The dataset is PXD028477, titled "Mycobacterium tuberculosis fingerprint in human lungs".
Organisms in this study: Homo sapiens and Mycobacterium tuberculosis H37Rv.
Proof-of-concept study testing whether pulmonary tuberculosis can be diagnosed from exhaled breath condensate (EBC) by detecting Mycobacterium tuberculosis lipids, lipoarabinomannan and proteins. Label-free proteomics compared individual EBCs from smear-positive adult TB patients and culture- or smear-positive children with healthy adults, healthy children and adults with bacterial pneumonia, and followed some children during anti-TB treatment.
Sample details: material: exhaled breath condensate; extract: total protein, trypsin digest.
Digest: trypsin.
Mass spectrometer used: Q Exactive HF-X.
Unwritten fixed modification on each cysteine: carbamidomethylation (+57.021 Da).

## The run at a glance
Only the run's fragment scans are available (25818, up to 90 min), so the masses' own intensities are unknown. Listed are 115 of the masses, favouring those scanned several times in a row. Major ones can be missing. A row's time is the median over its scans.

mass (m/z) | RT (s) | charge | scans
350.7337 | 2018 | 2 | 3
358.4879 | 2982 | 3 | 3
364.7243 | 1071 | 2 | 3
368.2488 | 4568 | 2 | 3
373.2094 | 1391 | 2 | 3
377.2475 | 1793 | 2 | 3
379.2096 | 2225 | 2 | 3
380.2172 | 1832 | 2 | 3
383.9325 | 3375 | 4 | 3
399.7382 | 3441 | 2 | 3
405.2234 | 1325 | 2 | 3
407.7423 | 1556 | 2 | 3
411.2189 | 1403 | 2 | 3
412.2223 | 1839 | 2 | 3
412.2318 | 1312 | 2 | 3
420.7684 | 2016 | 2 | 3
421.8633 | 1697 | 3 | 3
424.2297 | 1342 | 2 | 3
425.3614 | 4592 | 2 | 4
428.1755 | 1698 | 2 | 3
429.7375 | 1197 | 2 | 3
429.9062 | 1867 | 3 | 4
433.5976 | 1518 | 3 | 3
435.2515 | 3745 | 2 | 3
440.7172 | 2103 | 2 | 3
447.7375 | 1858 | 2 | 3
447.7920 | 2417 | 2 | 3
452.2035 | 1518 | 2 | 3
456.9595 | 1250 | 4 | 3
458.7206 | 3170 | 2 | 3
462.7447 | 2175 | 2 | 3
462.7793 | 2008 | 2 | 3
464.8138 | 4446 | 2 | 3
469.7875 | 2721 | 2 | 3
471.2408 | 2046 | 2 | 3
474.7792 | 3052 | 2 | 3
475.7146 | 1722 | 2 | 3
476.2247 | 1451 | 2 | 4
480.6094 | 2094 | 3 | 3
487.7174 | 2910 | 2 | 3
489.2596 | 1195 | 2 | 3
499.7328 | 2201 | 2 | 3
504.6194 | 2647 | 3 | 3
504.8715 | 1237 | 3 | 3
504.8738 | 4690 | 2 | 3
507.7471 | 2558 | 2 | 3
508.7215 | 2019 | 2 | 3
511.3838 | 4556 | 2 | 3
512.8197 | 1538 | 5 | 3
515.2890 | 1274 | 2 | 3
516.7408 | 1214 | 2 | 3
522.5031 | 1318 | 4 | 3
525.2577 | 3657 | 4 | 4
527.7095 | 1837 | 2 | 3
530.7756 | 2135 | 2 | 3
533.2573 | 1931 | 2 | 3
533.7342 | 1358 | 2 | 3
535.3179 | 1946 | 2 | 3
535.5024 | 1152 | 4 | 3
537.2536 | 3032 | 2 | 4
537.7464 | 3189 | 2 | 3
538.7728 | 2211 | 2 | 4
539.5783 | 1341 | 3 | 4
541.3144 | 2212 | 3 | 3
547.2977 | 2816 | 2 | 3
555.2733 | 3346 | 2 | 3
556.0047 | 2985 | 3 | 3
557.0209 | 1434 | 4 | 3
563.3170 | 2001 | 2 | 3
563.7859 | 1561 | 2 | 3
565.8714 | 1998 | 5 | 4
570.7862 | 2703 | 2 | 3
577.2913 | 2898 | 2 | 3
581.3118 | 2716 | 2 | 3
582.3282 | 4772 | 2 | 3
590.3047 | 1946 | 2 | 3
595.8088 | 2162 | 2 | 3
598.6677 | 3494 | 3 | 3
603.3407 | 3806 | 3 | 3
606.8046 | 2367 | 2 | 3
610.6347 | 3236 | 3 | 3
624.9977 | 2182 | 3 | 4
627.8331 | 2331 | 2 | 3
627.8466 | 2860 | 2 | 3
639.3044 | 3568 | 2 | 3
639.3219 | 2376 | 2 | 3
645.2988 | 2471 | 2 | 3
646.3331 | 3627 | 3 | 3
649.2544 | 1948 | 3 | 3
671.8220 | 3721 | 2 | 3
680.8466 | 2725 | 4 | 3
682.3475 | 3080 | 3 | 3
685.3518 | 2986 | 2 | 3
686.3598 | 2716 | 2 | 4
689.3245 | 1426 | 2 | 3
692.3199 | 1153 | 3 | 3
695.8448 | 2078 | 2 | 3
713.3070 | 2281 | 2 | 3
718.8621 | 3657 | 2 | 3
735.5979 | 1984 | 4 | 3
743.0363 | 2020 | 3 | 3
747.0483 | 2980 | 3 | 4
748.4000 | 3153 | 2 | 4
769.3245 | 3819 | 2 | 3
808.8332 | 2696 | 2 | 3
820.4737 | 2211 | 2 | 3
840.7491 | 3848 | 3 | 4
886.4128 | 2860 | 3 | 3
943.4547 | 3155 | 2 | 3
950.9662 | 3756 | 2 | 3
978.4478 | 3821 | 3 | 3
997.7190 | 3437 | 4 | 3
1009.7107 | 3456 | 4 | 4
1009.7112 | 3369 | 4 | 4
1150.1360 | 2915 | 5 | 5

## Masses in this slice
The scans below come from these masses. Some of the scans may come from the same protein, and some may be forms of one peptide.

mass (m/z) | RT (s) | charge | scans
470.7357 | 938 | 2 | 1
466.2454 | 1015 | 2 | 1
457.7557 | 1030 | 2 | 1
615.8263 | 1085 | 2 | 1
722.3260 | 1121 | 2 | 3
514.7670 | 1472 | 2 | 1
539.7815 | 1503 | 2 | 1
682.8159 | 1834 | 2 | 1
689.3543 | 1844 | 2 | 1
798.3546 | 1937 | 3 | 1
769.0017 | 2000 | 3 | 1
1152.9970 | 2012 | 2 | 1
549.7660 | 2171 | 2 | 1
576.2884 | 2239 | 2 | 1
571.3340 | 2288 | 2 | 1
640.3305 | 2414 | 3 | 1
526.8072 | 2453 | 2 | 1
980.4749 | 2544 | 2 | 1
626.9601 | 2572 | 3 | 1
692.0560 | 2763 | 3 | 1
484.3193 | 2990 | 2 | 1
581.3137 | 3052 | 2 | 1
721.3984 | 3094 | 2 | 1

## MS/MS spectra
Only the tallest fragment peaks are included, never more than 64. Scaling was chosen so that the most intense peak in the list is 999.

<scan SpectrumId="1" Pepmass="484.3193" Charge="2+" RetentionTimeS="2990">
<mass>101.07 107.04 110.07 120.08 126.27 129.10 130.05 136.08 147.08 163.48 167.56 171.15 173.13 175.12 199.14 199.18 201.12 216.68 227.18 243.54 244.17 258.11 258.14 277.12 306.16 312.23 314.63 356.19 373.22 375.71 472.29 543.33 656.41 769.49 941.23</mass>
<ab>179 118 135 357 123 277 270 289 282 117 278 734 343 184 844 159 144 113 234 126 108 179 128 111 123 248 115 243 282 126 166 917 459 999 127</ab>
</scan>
Leading candidate: VVLLGIPTR
Assignment confidence: 90%
Source protein: Bifunctional protein PyrR (pyrR, P9WHK3, Mycobacterium tuberculosis)
Peak assignments: 171.15: a2, 175.12: y1, 199.14: b2, 199.18: int(LL-CO), 227.18: int(LL), 312.23: b3, 356.19: y3-NH3, 373.22: y3, 543.33: y5, 656.41: y6, 769.49: y7

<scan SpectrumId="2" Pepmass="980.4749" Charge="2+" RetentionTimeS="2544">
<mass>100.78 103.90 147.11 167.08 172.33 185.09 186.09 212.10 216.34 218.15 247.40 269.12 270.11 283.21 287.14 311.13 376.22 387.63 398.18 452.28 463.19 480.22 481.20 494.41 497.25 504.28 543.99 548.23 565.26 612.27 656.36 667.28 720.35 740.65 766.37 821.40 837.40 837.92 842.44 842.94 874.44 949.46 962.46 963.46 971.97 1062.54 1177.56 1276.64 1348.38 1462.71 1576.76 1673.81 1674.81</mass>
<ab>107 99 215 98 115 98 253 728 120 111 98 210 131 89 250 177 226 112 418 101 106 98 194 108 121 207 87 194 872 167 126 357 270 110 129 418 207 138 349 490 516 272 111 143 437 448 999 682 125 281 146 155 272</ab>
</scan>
Leading candidate: QGTPNWVDLQTTDQSAAK
Assignment confidence: 99%
Source protein: Putative glyoxylase CFP32 (cfp32, P9WIR3, Mycobacterium tuberculosis)
Peak assignments: 147.11: y1, 186.09: b2, 212.10: int(PN), 218.15: y2, 269.12: b3-H2O, 270.11: b3-NH3, 287.14: b3, 376.22: y4, 398.18: int(PNW), 480.22: b5-H2O, 481.20: b5-NH3, 497.25: int(PNWV), 504.28: y5, 612.27: int(PNWVD), 667.28: b6-NH3, 720.35: y7, 821.40: y8, 837.40: y15(2+), 949.46: y9, 971.97: prec-NH3(2+), 1062.54: y10, 1177.56: y11, 1276.64: y12, 1462.71: y13, 1576.76: y14, 1673.81: y15, 1674.81: y15 13C

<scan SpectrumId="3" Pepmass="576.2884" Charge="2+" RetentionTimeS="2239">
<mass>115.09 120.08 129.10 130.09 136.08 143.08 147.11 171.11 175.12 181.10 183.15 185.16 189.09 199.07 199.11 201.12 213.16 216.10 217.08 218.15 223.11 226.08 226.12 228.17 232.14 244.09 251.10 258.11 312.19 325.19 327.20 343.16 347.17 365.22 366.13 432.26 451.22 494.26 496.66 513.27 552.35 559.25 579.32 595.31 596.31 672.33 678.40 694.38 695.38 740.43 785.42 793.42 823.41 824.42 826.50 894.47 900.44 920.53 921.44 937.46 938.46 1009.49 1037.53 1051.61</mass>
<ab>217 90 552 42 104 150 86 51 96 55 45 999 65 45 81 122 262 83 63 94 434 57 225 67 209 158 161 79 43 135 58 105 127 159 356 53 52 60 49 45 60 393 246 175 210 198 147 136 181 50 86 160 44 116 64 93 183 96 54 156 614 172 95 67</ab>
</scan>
Leading candidate: AADTDVFSAVR
Assignment confidence: 99%
Source protein: Probable conserved transmembrane protein (Rv2536, P95017, Mycobacterium tuberculosis)
Peak assignments: 115.09: a2, 120.08: immonium F, 143.08: b2, 175.12: y1, 258.11: b3, 432.26: y4, 579.32: y5, 678.40: y6, 793.42: y7, 894.47: y8, 1009.49: y9

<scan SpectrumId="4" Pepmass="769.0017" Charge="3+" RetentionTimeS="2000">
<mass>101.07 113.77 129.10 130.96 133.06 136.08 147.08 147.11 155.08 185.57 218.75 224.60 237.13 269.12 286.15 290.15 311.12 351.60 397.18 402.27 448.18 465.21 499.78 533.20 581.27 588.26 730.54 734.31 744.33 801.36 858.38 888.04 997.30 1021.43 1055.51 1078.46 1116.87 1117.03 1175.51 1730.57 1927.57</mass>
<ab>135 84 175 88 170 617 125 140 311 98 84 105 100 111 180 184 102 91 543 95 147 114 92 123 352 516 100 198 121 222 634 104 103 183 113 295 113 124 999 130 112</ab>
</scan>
Leading candidate: QSGGYGPSPGGGQPGYGGYGEYGR
Assignment confidence: 90%
Source protein: FHA domain-containing protein FhaA (fhaA, P71590, Mycobacterium tuberculosis)
Peak assignments: 101.07: a1, 136.08: immonium Y, 155.08: int(GP), 269.12: int(PGGG), 397.18: int(PGGGQ), 533.20: b6-NH3, 581.27: y5, 588.26: y11(2+), 734.31: b8, 744.33: y6, 801.36: y7, 858.38: y8, 1021.43: y9, 1078.46: y10, 1175.51: y11

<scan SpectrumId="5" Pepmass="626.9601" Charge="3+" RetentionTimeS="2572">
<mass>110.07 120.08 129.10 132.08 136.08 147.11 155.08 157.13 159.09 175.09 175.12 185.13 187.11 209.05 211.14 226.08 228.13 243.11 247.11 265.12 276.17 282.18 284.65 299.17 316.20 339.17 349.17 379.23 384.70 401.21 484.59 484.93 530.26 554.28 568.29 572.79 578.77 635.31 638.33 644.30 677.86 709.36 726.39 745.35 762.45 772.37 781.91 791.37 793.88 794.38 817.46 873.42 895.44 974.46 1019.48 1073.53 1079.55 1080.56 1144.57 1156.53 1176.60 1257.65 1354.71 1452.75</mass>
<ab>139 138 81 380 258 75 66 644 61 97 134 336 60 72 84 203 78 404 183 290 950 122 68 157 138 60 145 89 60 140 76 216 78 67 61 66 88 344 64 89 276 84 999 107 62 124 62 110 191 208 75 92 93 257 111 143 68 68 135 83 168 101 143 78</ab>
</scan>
Leading candidate: EYPGLYHEVFNEPER
Assignment confidence: 98%
Source protein: Monoacylglycerol lipase (Rv0183, O07427, Mycobacterium tuberculosis)
Peak assignments: 110.07: immonium H, 120.08: immonium F, 136.08: immonium Y, 175.12: y1, 265.12: a2, 401.21: y3, 530.26: y4, 578.77: y9(2+), 644.30: y5, 745.35: y12(2+), 791.37: y6, 793.88: y13(2+), 794.38: y13(2+) 13C, 1019.48: y8, 1156.53: y9
Probably mixed in: AINQPPLAVTTHPFDTR [z=3] - 185.13: b2, 276.17: y2, 299.17: b3, 635.31: y5, 772.37: y6, 873.42: y7, 974.46: y8, 1073.53: y9, 1144.57: y10, 1257.65: y11, 1354.71: y12

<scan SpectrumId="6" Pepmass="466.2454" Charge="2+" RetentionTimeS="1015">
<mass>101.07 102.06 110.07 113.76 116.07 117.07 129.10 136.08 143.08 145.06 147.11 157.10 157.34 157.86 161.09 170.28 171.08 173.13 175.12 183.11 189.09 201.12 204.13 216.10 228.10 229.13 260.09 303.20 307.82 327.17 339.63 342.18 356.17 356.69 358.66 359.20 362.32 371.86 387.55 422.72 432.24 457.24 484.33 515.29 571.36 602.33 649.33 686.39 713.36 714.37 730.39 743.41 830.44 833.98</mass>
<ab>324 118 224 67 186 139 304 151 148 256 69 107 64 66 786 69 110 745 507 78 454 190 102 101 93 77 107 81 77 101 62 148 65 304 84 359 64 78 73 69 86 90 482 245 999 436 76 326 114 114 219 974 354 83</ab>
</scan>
Leading candidate: TSGDSPIVR
Assignment confidence: 99%
Source protein: Polyphosphate kinase (ppk, P9WHV9, Mycobacterium tuberculosis)
Peak assignments: 117.07: int(SG-CO), 145.06: int(SG), 161.09: a2, 171.08: b2-H2O, 175.12: y1, 189.09: b2, 228.10: b3-H2O, 260.09: int(SGD), 457.24: prec-H2O(2+), 484.33: y4, 571.36: y5, 686.39: y6, 743.41: y7, 830.44: y8

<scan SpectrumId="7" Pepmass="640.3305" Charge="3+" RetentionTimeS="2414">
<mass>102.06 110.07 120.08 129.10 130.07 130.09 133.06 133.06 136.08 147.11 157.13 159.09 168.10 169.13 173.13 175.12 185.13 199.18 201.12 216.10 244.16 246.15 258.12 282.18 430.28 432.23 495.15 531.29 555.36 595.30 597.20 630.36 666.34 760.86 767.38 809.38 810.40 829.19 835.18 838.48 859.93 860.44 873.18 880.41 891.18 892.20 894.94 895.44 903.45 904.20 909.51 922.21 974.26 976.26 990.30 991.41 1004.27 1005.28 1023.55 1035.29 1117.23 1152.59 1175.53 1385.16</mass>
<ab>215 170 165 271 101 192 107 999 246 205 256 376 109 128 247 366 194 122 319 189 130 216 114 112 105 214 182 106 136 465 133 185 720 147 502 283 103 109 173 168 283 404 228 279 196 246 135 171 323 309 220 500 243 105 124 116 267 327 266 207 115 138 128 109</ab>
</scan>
Leading candidate: LSVVRPADANETAYAWR
Assignment confidence: 99%
Source protein: Transketolase (tkt, P9WG25, Mycobacterium tuberculosis)
Peak assignments: 102.06: immonium E, 136.08: immonium Y, 159.09: immonium W, 173.13: a2, 175.12: y1, 201.12: b2, 282.18: b3-H2O, 432.23: y3, 555.36: b5, 595.30: y4, 666.34: y5, 760.86: y13(2+), 767.38: y6, 810.40: y14(2+), 838.48: b8, 859.93: y15(2+), 860.44: y15(2+) 13C, 894.94: y16-NH3(2+), 895.44: y16-NH3(2+) 13C, 903.45: y16(2+), 909.51: b9, 1023.55: b10, 1152.59: b11

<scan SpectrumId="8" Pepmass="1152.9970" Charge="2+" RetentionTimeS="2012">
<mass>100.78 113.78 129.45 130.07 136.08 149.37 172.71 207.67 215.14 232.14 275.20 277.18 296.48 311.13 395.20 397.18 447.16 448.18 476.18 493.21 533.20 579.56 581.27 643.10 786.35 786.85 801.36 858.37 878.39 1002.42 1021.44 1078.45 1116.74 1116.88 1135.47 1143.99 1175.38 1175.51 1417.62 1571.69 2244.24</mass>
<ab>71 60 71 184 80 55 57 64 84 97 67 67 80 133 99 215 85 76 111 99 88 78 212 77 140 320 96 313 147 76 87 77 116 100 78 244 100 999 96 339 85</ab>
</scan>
Same neutral mass as scan 4, at another charge and at about the same time. Recurring here: scan 4's y5, y7, y8, y9, y10 and y11.
Leading candidate: QSGGYGPSPGGGQPGYGGYGEYGR
Assignment confidence: 99%
Source protein: FHA domain-containing protein FhaA (fhaA, P71590, Mycobacterium tuberculosis)
Peak assignments: 136.08: immonium Y, 232.14: y2, 395.20: y3, 397.18: int(PGGGQ), 476.18: b5-NH3, 493.21: b5, 533.20: b6-NH3, 581.27: y5, 786.35: y16(2+), 801.36: y7, 858.37: y8, 878.39: y18(2+), 1002.42: b12, 1021.44: y9, 1078.45: y10, 1143.99: prec-H2O(2+), 1175.51: y11, 1417.62: y14, 1571.69: y16

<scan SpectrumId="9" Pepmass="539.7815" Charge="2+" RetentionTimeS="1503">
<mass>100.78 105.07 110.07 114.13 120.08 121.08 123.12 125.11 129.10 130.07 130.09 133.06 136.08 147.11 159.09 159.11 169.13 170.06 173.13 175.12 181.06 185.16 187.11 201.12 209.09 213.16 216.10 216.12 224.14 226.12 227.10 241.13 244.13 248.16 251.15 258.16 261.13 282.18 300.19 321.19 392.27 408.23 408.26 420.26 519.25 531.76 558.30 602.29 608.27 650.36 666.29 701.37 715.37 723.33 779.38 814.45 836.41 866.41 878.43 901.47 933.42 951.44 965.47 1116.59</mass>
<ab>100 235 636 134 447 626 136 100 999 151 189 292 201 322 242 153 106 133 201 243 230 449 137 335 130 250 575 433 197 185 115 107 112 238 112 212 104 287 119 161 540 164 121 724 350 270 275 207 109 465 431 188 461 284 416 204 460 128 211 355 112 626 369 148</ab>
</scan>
Leading candidate: ISVLM(+15.99)TENR
Assignment confidence: 99%
Source protein: Conserved protein (Rv2406c, P71737, Mycobacterium tuberculosis)
Peak assignments: 173.13: a2, 175.12: y1, 201.12: b2, 282.18: b3-H2O, 300.19: b3, 519.25: y4, 602.29: y5-CH4SO, 666.29: y5, 715.37: y6-CH4SO, 779.38: y6, 814.45: y7-CH4SO, 878.43: y7, 901.47: y8-CH4SO, 965.47: y8

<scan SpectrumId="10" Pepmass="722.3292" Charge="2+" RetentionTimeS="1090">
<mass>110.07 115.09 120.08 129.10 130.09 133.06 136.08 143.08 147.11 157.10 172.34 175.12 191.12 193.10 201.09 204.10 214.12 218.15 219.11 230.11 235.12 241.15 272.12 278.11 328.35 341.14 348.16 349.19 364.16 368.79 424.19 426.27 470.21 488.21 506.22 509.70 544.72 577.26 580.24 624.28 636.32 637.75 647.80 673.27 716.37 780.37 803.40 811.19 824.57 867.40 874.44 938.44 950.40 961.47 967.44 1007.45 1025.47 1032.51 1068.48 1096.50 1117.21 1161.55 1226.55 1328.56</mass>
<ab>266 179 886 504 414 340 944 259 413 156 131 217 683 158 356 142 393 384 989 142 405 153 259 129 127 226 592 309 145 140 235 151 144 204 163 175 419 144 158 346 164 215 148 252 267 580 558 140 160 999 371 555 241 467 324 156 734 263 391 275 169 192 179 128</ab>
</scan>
Leading candidate: FAEASASGSSVM(+15.99)AGR
Assignment confidence: 99%
Source protein: Possible SOJ/para-related protein (Rv3213c, O05853, Mycobacterium tuberculosis)
Peak assignments: 120.08: immonium F, 175.12: y1, 191.12: a2, 219.11: b2, 230.11: int(ASA), 272.12: int(AEA), 348.16: b3, 488.21: b5-H2O, 506.22: b5, 577.26: b6, 636.32: y6, 716.37: y8-CH4SO, 780.37: y8, 803.40: y9-CH4SO, 867.40: y9, 874.44: y10-CH4SO, 938.44: y10, 961.47: y11-CH4SO, 1007.45: y11-H2O, 1025.47: y11, 1032.51: y12-CH4SO, 1096.50: y12, 1161.55: y13-CH4SO

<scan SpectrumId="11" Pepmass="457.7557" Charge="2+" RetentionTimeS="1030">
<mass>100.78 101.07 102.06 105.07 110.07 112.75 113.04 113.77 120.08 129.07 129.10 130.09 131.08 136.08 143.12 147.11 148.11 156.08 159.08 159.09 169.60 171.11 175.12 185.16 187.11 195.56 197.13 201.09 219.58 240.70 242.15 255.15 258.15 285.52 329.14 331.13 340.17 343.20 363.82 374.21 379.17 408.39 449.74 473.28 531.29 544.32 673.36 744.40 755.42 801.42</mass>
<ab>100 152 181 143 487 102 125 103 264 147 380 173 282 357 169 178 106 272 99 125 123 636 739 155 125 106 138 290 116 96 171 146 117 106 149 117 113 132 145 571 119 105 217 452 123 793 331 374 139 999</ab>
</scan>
Leading candidate: LGAEAVAQR
Assignment confidence: 99%
Source protein: ESX-1 secretion-associated protein EspL (espL, P9WJB9, Mycobacterium tuberculosis)
Peak assignments: 101.07: immonium Q, 102.06: immonium E, 129.07: int(GA), 143.12: a2, 171.11: b2, 175.12: y1, 201.09: int(AE), 242.15: b3, 329.14: int(GAEA), 374.21: y3, 473.28: y4, 544.32: y5, 673.36: y6, 744.40: y7, 801.42: y8

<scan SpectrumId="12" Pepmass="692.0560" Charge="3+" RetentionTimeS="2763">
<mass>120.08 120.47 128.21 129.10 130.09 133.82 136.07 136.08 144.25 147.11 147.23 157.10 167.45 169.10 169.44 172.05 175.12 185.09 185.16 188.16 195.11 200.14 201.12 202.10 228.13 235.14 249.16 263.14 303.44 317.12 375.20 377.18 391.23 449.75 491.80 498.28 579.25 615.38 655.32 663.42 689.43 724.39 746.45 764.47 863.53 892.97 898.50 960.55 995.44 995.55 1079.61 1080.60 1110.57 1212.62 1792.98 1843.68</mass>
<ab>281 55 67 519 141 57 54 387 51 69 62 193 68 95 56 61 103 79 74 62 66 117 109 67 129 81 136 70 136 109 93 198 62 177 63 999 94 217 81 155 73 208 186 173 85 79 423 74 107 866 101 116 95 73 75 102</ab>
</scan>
Leading candidate: GVAKPPITVTDPPADVVIER
Assignment confidence: 99%
Source protein: Conserved protein (Rv1215c, O05316, Mycobacterium tuberculosis)
Peak assignments: 129.10: a2, 157.10: b2, 169.10: int(PA), 175.12: y1, 195.11: int(PP), 200.14: a3, 201.12: int(TV), 228.13: b3, 449.75: y8(2+), 498.28: y9(2+), 615.38: y5, 663.42: b7, 746.45: b8-H2O, 764.47: b8, 863.53: b9, 898.50: y8, 995.55: y9, 1079.61: b11, 1110.57: y10

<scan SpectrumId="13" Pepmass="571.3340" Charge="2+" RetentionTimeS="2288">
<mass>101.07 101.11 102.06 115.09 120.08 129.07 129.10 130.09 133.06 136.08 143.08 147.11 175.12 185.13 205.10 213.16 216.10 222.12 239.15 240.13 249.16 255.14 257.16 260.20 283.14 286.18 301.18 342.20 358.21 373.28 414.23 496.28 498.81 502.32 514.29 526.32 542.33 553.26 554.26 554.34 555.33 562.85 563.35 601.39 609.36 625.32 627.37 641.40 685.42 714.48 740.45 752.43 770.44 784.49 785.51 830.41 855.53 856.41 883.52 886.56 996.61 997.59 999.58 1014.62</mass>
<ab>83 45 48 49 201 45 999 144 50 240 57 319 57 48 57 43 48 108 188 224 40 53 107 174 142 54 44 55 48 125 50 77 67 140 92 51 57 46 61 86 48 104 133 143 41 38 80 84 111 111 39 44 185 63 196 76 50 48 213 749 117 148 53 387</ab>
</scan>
Leading candidate: AASGAVLSALGPK
Assignment confidence: 90%
Source protein: Transketolase (tkt, P9WG25, Mycobacterium tuberculosis)
Peak assignments: 101.11: immonium K, 115.09: a2, 129.10: y1-H2O, 130.09: y1-NH3, 143.08: b2, 147.11: y1, 301.18: y3, 685.42: y7, 784.49: y8, 855.53: y9, 999.58: y11

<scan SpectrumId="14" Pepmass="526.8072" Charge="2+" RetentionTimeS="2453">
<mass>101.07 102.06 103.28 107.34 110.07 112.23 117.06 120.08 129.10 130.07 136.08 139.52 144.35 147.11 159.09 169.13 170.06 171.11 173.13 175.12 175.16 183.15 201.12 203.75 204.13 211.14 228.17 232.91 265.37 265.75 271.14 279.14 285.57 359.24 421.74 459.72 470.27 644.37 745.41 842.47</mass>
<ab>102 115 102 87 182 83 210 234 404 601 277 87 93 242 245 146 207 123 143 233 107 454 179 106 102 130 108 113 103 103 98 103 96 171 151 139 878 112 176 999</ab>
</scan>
Leading candidate: LPPTVADALR
Assignment confidence: 99%
Source protein: Putative cystathionine beta-lyase (Rv2294, P9WQ83, Mycobacterium tuberculosis)
Peak assignments: 175.12: y1, 183.15: a2, 211.14: b2, 359.24: y3, 421.74: y8(2+), 470.27: y9(2+), 644.37: y6, 745.41: y7, 842.47: y8

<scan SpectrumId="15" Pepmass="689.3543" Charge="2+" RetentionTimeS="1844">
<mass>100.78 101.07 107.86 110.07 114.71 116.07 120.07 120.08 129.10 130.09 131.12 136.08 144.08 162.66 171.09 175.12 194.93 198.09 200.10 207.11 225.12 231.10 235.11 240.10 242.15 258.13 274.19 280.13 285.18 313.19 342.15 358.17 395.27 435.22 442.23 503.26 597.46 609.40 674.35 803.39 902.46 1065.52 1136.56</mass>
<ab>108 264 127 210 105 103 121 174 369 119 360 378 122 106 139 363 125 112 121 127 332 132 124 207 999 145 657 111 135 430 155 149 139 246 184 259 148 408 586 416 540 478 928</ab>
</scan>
Leading candidate: LQAYVEPSTDVR
Assignment confidence: 99%
Source protein: Long-chain-fatty-acid--CoA ligase FadD13 (fadD13, P9WQ37, Mycobacterium tuberculosis)
Peak assignments: 101.07: immonium Q, 136.08: immonium Y, 175.12: y1, 200.10: int(QA), 207.11: int(AY-CO), 225.12: b2-NH3, 235.11: int(AY), 242.15: b2, 274.19: y2, 313.19: b3, 674.35: y6, 803.39: y7, 902.46: y8, 1065.52: y9, 1136.56: y10

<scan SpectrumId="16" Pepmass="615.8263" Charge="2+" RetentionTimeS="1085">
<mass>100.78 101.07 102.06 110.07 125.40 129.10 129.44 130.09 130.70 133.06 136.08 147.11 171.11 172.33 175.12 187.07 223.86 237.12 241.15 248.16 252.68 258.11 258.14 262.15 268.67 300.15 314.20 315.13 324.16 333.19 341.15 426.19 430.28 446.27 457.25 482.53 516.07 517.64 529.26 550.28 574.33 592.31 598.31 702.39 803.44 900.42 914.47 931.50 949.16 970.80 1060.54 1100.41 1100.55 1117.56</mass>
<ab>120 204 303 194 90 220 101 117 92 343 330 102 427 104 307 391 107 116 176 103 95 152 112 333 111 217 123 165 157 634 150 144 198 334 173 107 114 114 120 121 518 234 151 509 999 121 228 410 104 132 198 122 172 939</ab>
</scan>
Leading candidate: IGEQTQQLASR
Assignment confidence: 99%
Source protein: Polyphosphate kinase (ppk, P9WHV9, Mycobacterium tuberculosis)
Peak assignments: 101.07: immonium Q, 102.06: immonium E, 171.11: b2, 175.12: y1, 187.07: int(GE), 258.11: int(EQ), 262.15: y2, 300.15: b3, 315.13: int(GEQ), 333.19: y3, 446.27: y4, 457.25: y8-H2O(2+), 529.26: b5, 550.28: y10-H2O(2+), 574.33: y5, 702.39: y6, 803.44: y7, 914.47: y8-NH3, 931.50: y8, 1060.54: y9, 1117.56: y10

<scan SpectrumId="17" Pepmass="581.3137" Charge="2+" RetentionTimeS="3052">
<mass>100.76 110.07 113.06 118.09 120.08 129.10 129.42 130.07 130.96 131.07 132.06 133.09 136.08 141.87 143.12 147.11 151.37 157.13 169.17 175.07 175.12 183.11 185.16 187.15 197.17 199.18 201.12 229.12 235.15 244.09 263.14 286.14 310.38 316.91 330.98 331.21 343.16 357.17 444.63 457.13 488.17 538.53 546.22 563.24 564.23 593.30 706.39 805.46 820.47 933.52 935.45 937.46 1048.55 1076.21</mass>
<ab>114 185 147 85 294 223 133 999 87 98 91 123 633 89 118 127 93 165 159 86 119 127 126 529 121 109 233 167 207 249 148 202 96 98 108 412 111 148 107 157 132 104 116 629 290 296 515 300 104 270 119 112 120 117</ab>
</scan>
Leading candidate: LDGAVIFDGVR
Assignment confidence: 90%
Source protein: Mannose-1-phosphate guanylyltransferase (manB, L7N6A5, Mycobacterium tuberculosis)
Peak assignments: 120.08: immonium F, 175.12: y1, 201.12: a2, 229.12: b2, 244.09: int(DGA), 286.14: b3, 331.21: y3, 343.16: int(DGAV), 357.17: b4, 593.30: y5, 706.39: y6, 805.46: y7, 933.52: y9, 1048.55: y10

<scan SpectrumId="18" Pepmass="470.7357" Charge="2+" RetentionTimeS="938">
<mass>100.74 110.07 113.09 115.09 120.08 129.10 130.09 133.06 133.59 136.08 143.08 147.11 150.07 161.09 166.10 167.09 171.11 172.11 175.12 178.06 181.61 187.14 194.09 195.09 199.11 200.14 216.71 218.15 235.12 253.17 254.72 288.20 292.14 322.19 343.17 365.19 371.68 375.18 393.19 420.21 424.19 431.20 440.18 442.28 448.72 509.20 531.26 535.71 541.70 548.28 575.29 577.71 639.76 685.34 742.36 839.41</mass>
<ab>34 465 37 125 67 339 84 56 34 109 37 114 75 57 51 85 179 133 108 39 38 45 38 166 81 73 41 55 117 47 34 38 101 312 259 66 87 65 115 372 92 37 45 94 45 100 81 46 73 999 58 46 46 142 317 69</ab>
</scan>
Leading candidate: TPGHPEFR
Assignment confidence: 99%
Source protein: Transketolase (tkt, P9WG25, Mycobacterium tuberculosis)
Peak assignments: 110.07: immonium H, 120.08: immonium F, 167.09: int(GH-CO), 171.11: a2, 175.12: y1, 195.09: int(GH), 199.11: b2, 235.12: int(HP), 292.14: int(PGH), 322.19: y2, 343.17: y5(2+), 365.19: a4, 371.68: y6(2+), 375.18: b4-H2O, 393.19: b4, 420.21: y7(2+), 531.26: y4-NH3, 548.28: y4, 685.34: y5, 742.36: y6, 839.41: y7

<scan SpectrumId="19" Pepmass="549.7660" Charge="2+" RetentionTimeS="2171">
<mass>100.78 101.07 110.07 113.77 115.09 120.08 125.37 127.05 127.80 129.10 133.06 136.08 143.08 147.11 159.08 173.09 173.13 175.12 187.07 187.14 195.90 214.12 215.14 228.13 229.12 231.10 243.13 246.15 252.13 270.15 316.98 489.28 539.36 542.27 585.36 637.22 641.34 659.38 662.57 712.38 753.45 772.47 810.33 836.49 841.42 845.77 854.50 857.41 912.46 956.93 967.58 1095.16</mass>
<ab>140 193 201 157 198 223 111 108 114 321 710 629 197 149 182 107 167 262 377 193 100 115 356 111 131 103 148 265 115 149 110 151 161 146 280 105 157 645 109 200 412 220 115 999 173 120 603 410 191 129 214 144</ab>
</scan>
Leading candidate: DAAEAVGFYR
Assignment confidence: 99%
Source protein: Hydrophilic compounds import ATP-binding/permease protein BacA (bacA, P9WQI9, Mycobacterium tuberculosis)
Peak assignments: 120.08: immonium F, 136.08: immonium Y, 159.08: a2, 175.12: y1, 187.07: b2, 228.13: int(AVG), 542.27: y4, 641.34: y5, 712.38: y6, 841.42: y7, 912.46: y8

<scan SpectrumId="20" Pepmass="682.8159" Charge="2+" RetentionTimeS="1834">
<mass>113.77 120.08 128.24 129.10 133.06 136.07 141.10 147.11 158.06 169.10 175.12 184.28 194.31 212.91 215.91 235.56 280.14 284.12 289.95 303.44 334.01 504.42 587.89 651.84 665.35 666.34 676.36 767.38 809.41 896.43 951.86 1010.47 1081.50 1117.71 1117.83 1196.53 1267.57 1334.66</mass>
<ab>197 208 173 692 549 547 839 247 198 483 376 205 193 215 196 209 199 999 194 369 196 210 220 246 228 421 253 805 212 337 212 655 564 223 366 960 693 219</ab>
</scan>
Against scan 7, the neutral mass is about 554.35 Da lighter. The peaks in common include scan 7's y1, y5 and y6. Moved by the same mass: scan 7's b8 to 284.12 (b3 here).
Leading candidate: PADANETAYAWR
Assignment confidence: 99%
Source protein: Transketolase (tkt, P9WG25, Mycobacterium tuberculosis)
Peak assignments: 136.07: immonium Y, 141.10: a2, 169.10: b2, 175.12: y1, 284.12: b3, 666.34: y5, 767.38: y6, 896.43: y7, 1010.47: y8, 1081.50: y9, 1196.53: y10, 1267.57: y11

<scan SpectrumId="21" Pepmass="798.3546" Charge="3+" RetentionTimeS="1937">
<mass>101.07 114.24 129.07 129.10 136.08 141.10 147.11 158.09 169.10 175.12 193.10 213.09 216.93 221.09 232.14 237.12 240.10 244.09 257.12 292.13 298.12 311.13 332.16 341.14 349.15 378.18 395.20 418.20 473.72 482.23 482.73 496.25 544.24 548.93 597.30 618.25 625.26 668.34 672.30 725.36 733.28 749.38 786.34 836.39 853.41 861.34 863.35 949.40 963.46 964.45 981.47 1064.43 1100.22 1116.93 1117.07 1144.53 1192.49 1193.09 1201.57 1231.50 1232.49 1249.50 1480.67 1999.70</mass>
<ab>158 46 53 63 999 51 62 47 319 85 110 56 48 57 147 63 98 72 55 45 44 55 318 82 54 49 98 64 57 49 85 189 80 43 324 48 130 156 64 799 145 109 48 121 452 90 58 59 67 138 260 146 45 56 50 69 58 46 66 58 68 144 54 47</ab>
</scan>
Leading candidate: PAYPDQGGYDQGYQQGATTYGR
Assignment confidence: 99%
Source protein: FHA domain-containing protein FhaA (fhaA, P71590, Mycobacterium tuberculosis)
Peak assignments: 101.07: immonium Q, 129.07: int(GA), 136.08: immonium Y, 141.10: a2, 158.09: y1-NH3, 169.10: b2, 175.12: y1, 193.10: int(GY-CO), 213.09: int(PD), 221.09: int(GY), 232.14: y2, 244.09: int(DQ), 257.12: int(QQ), 292.13: int(YQ), 332.16: b3, 341.14: int(PDQ), 349.15: int(QGY), 378.18: y3-NH3, 395.20: y3, 418.20: y8-H2O(2+), 482.23: y9-H2O(2+), 482.73: y9-NH3(2+), 496.25: y4, 544.24: b5, 597.30: y5, 618.25: int(PDQGGY), 668.34: y6, 672.30: b6, 725.36: y7, 786.34: b8, 836.39: y8-NH3, 853.41: y8, 949.40: b9, 963.46: y9-H2O, 964.45: y9-NH3, 981.47: y9, 1064.43: b10, 1144.53: y10, 1192.49: b11, 1201.57: y11, 1231.50: b12-H2O, 1232.49: b12-NH3, 1249.50: b12

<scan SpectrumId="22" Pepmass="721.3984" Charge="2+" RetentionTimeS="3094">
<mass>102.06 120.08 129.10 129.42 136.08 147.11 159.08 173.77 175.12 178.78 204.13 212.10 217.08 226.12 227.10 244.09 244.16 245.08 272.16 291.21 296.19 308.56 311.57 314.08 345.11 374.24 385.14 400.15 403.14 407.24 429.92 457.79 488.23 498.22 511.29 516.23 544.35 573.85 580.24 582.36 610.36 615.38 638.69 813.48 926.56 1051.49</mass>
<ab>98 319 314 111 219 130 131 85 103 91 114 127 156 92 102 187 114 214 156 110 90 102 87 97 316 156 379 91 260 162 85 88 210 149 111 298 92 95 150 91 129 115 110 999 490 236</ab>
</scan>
Leading candidate: DETGIIPTAGIAVGK
Assignment confidence: 99%
Source protein: Conserved protein (Rv1754c, O06790, Mycobacterium tuberculosis)
Peak assignments: 102.06: immonium E, 129.10: y1-H2O, 147.11: y1, 159.08: int(TG), 204.13: y2, 217.08: a2, 245.08: b2, 272.16: int(TGI), 374.24: y4, 385.14: b4-H2O, 403.14: b4, 407.24: y9(2+), 488.23: a5, 498.22: b5-H2O, 511.29: int(PTAGIA), 516.23: b5, 544.35: y6, 615.38: y7, 813.48: y9, 926.56: y10

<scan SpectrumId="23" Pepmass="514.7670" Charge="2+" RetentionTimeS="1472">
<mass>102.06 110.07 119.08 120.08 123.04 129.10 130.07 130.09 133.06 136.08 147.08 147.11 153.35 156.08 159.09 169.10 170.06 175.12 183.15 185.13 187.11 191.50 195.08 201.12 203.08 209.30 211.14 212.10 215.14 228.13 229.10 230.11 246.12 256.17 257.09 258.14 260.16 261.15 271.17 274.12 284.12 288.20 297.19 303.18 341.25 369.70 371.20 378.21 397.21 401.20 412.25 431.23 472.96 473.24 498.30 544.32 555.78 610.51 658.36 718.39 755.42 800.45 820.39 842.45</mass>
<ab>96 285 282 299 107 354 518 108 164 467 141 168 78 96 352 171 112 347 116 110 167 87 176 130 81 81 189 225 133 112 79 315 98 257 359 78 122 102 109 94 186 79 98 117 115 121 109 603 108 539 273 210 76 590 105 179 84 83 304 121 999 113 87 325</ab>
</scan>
Leading candidate: WSPNIQQR
Assignment confidence: 99%
Source protein: Large ribosomal subunit protein bL28B (rpmB2, P9WHA9, Mycobacterium tuberculosis)
Peak assignments: 159.09: immonium W, 175.12: y1, 246.12: a2, 274.12: b2, 303.18: y2, 369.70: y6-NH3(2+), 378.21: y6(2+), 431.23: y3, 544.32: y4, 658.36: y5, 755.42: y6, 842.45: y7

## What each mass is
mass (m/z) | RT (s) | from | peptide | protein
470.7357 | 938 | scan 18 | TPGHPEFR | tkt
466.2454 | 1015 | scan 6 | TSGDSPIVR | ppk
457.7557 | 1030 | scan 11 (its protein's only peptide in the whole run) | LGAEAVAQR | espL (rests on one peptide)
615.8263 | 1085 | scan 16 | IGEQTQQLASR | ppk
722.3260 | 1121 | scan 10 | FAEASASGSSVM(+15.99)AGR | Possible SOJ/para-related protein (O05853)
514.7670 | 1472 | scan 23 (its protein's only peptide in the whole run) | WSPNIQQR | rpmB2 (rests on one peptide)
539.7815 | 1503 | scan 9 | ISVLM(+15.99)TENR | Conserved protein (P71737)
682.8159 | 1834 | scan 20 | PADANETAYAWR | tkt
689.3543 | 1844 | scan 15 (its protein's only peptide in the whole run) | LQAYVEPSTDVR | fadD13 (rests on one peptide)
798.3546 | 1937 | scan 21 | PAYPDQGGYDQGYQQGATTYGR | fhaA
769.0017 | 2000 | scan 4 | QSGGYGPSPGGGQPGYGGYGEYGR | fhaA
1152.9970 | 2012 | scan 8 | QSGGYGPSPGGGQPGYGGYGEYGR | fhaA
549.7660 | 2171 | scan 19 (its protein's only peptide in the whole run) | DAAEAVGFYR | bacA (rests on one peptide)
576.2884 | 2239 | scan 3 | AADTDVFSAVR | Probable conserved transmembrane protein (P95017)
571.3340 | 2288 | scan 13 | AASGAVLSALGPK | tkt
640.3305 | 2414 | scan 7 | LSVVRPADANETAYAWR | tkt
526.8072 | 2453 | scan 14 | LPPTVADALR | Rv2294
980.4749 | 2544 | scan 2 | QGTPNWVDLQTTDQSAAK | cfp32
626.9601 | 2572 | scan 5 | EYPGLYHEVFNEPER | Rv0183
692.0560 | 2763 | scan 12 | GVAKPPITVTDPPADVVIER | Conserved protein (O05316)
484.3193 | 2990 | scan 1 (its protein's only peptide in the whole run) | VVLLGIPTR | pyrR (rests on one peptide)
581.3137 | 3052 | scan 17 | LDGAVIFDGVR | manB
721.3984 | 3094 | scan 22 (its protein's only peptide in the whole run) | DETGIIPTAGIAVGK | Conserved protein (O06790) (rests on one peptide)

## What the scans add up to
- Scans 4, 8 and 21: 2 peptides of FHA domain-containing protein FhaA (fhaA, P71590, Mycobacterium tuberculosis). These scans cover residues 300-323 and 346-367 of its 527 residues.
- Scans 6 and 16: 2 peptides of Polyphosphate kinase (ppk, P9WHV9, Mycobacterium tuberculosis). These scans cover residues 128-138 and 432-440 of its 742 residues.
- Scans 7, 13, 18 and 20: 4 peptides of Transketolase (tkt, P9WG25, Mycobacterium tuberculosis). These scans cover residues 116-123, 379-391 and 518-534 of its 700 residues.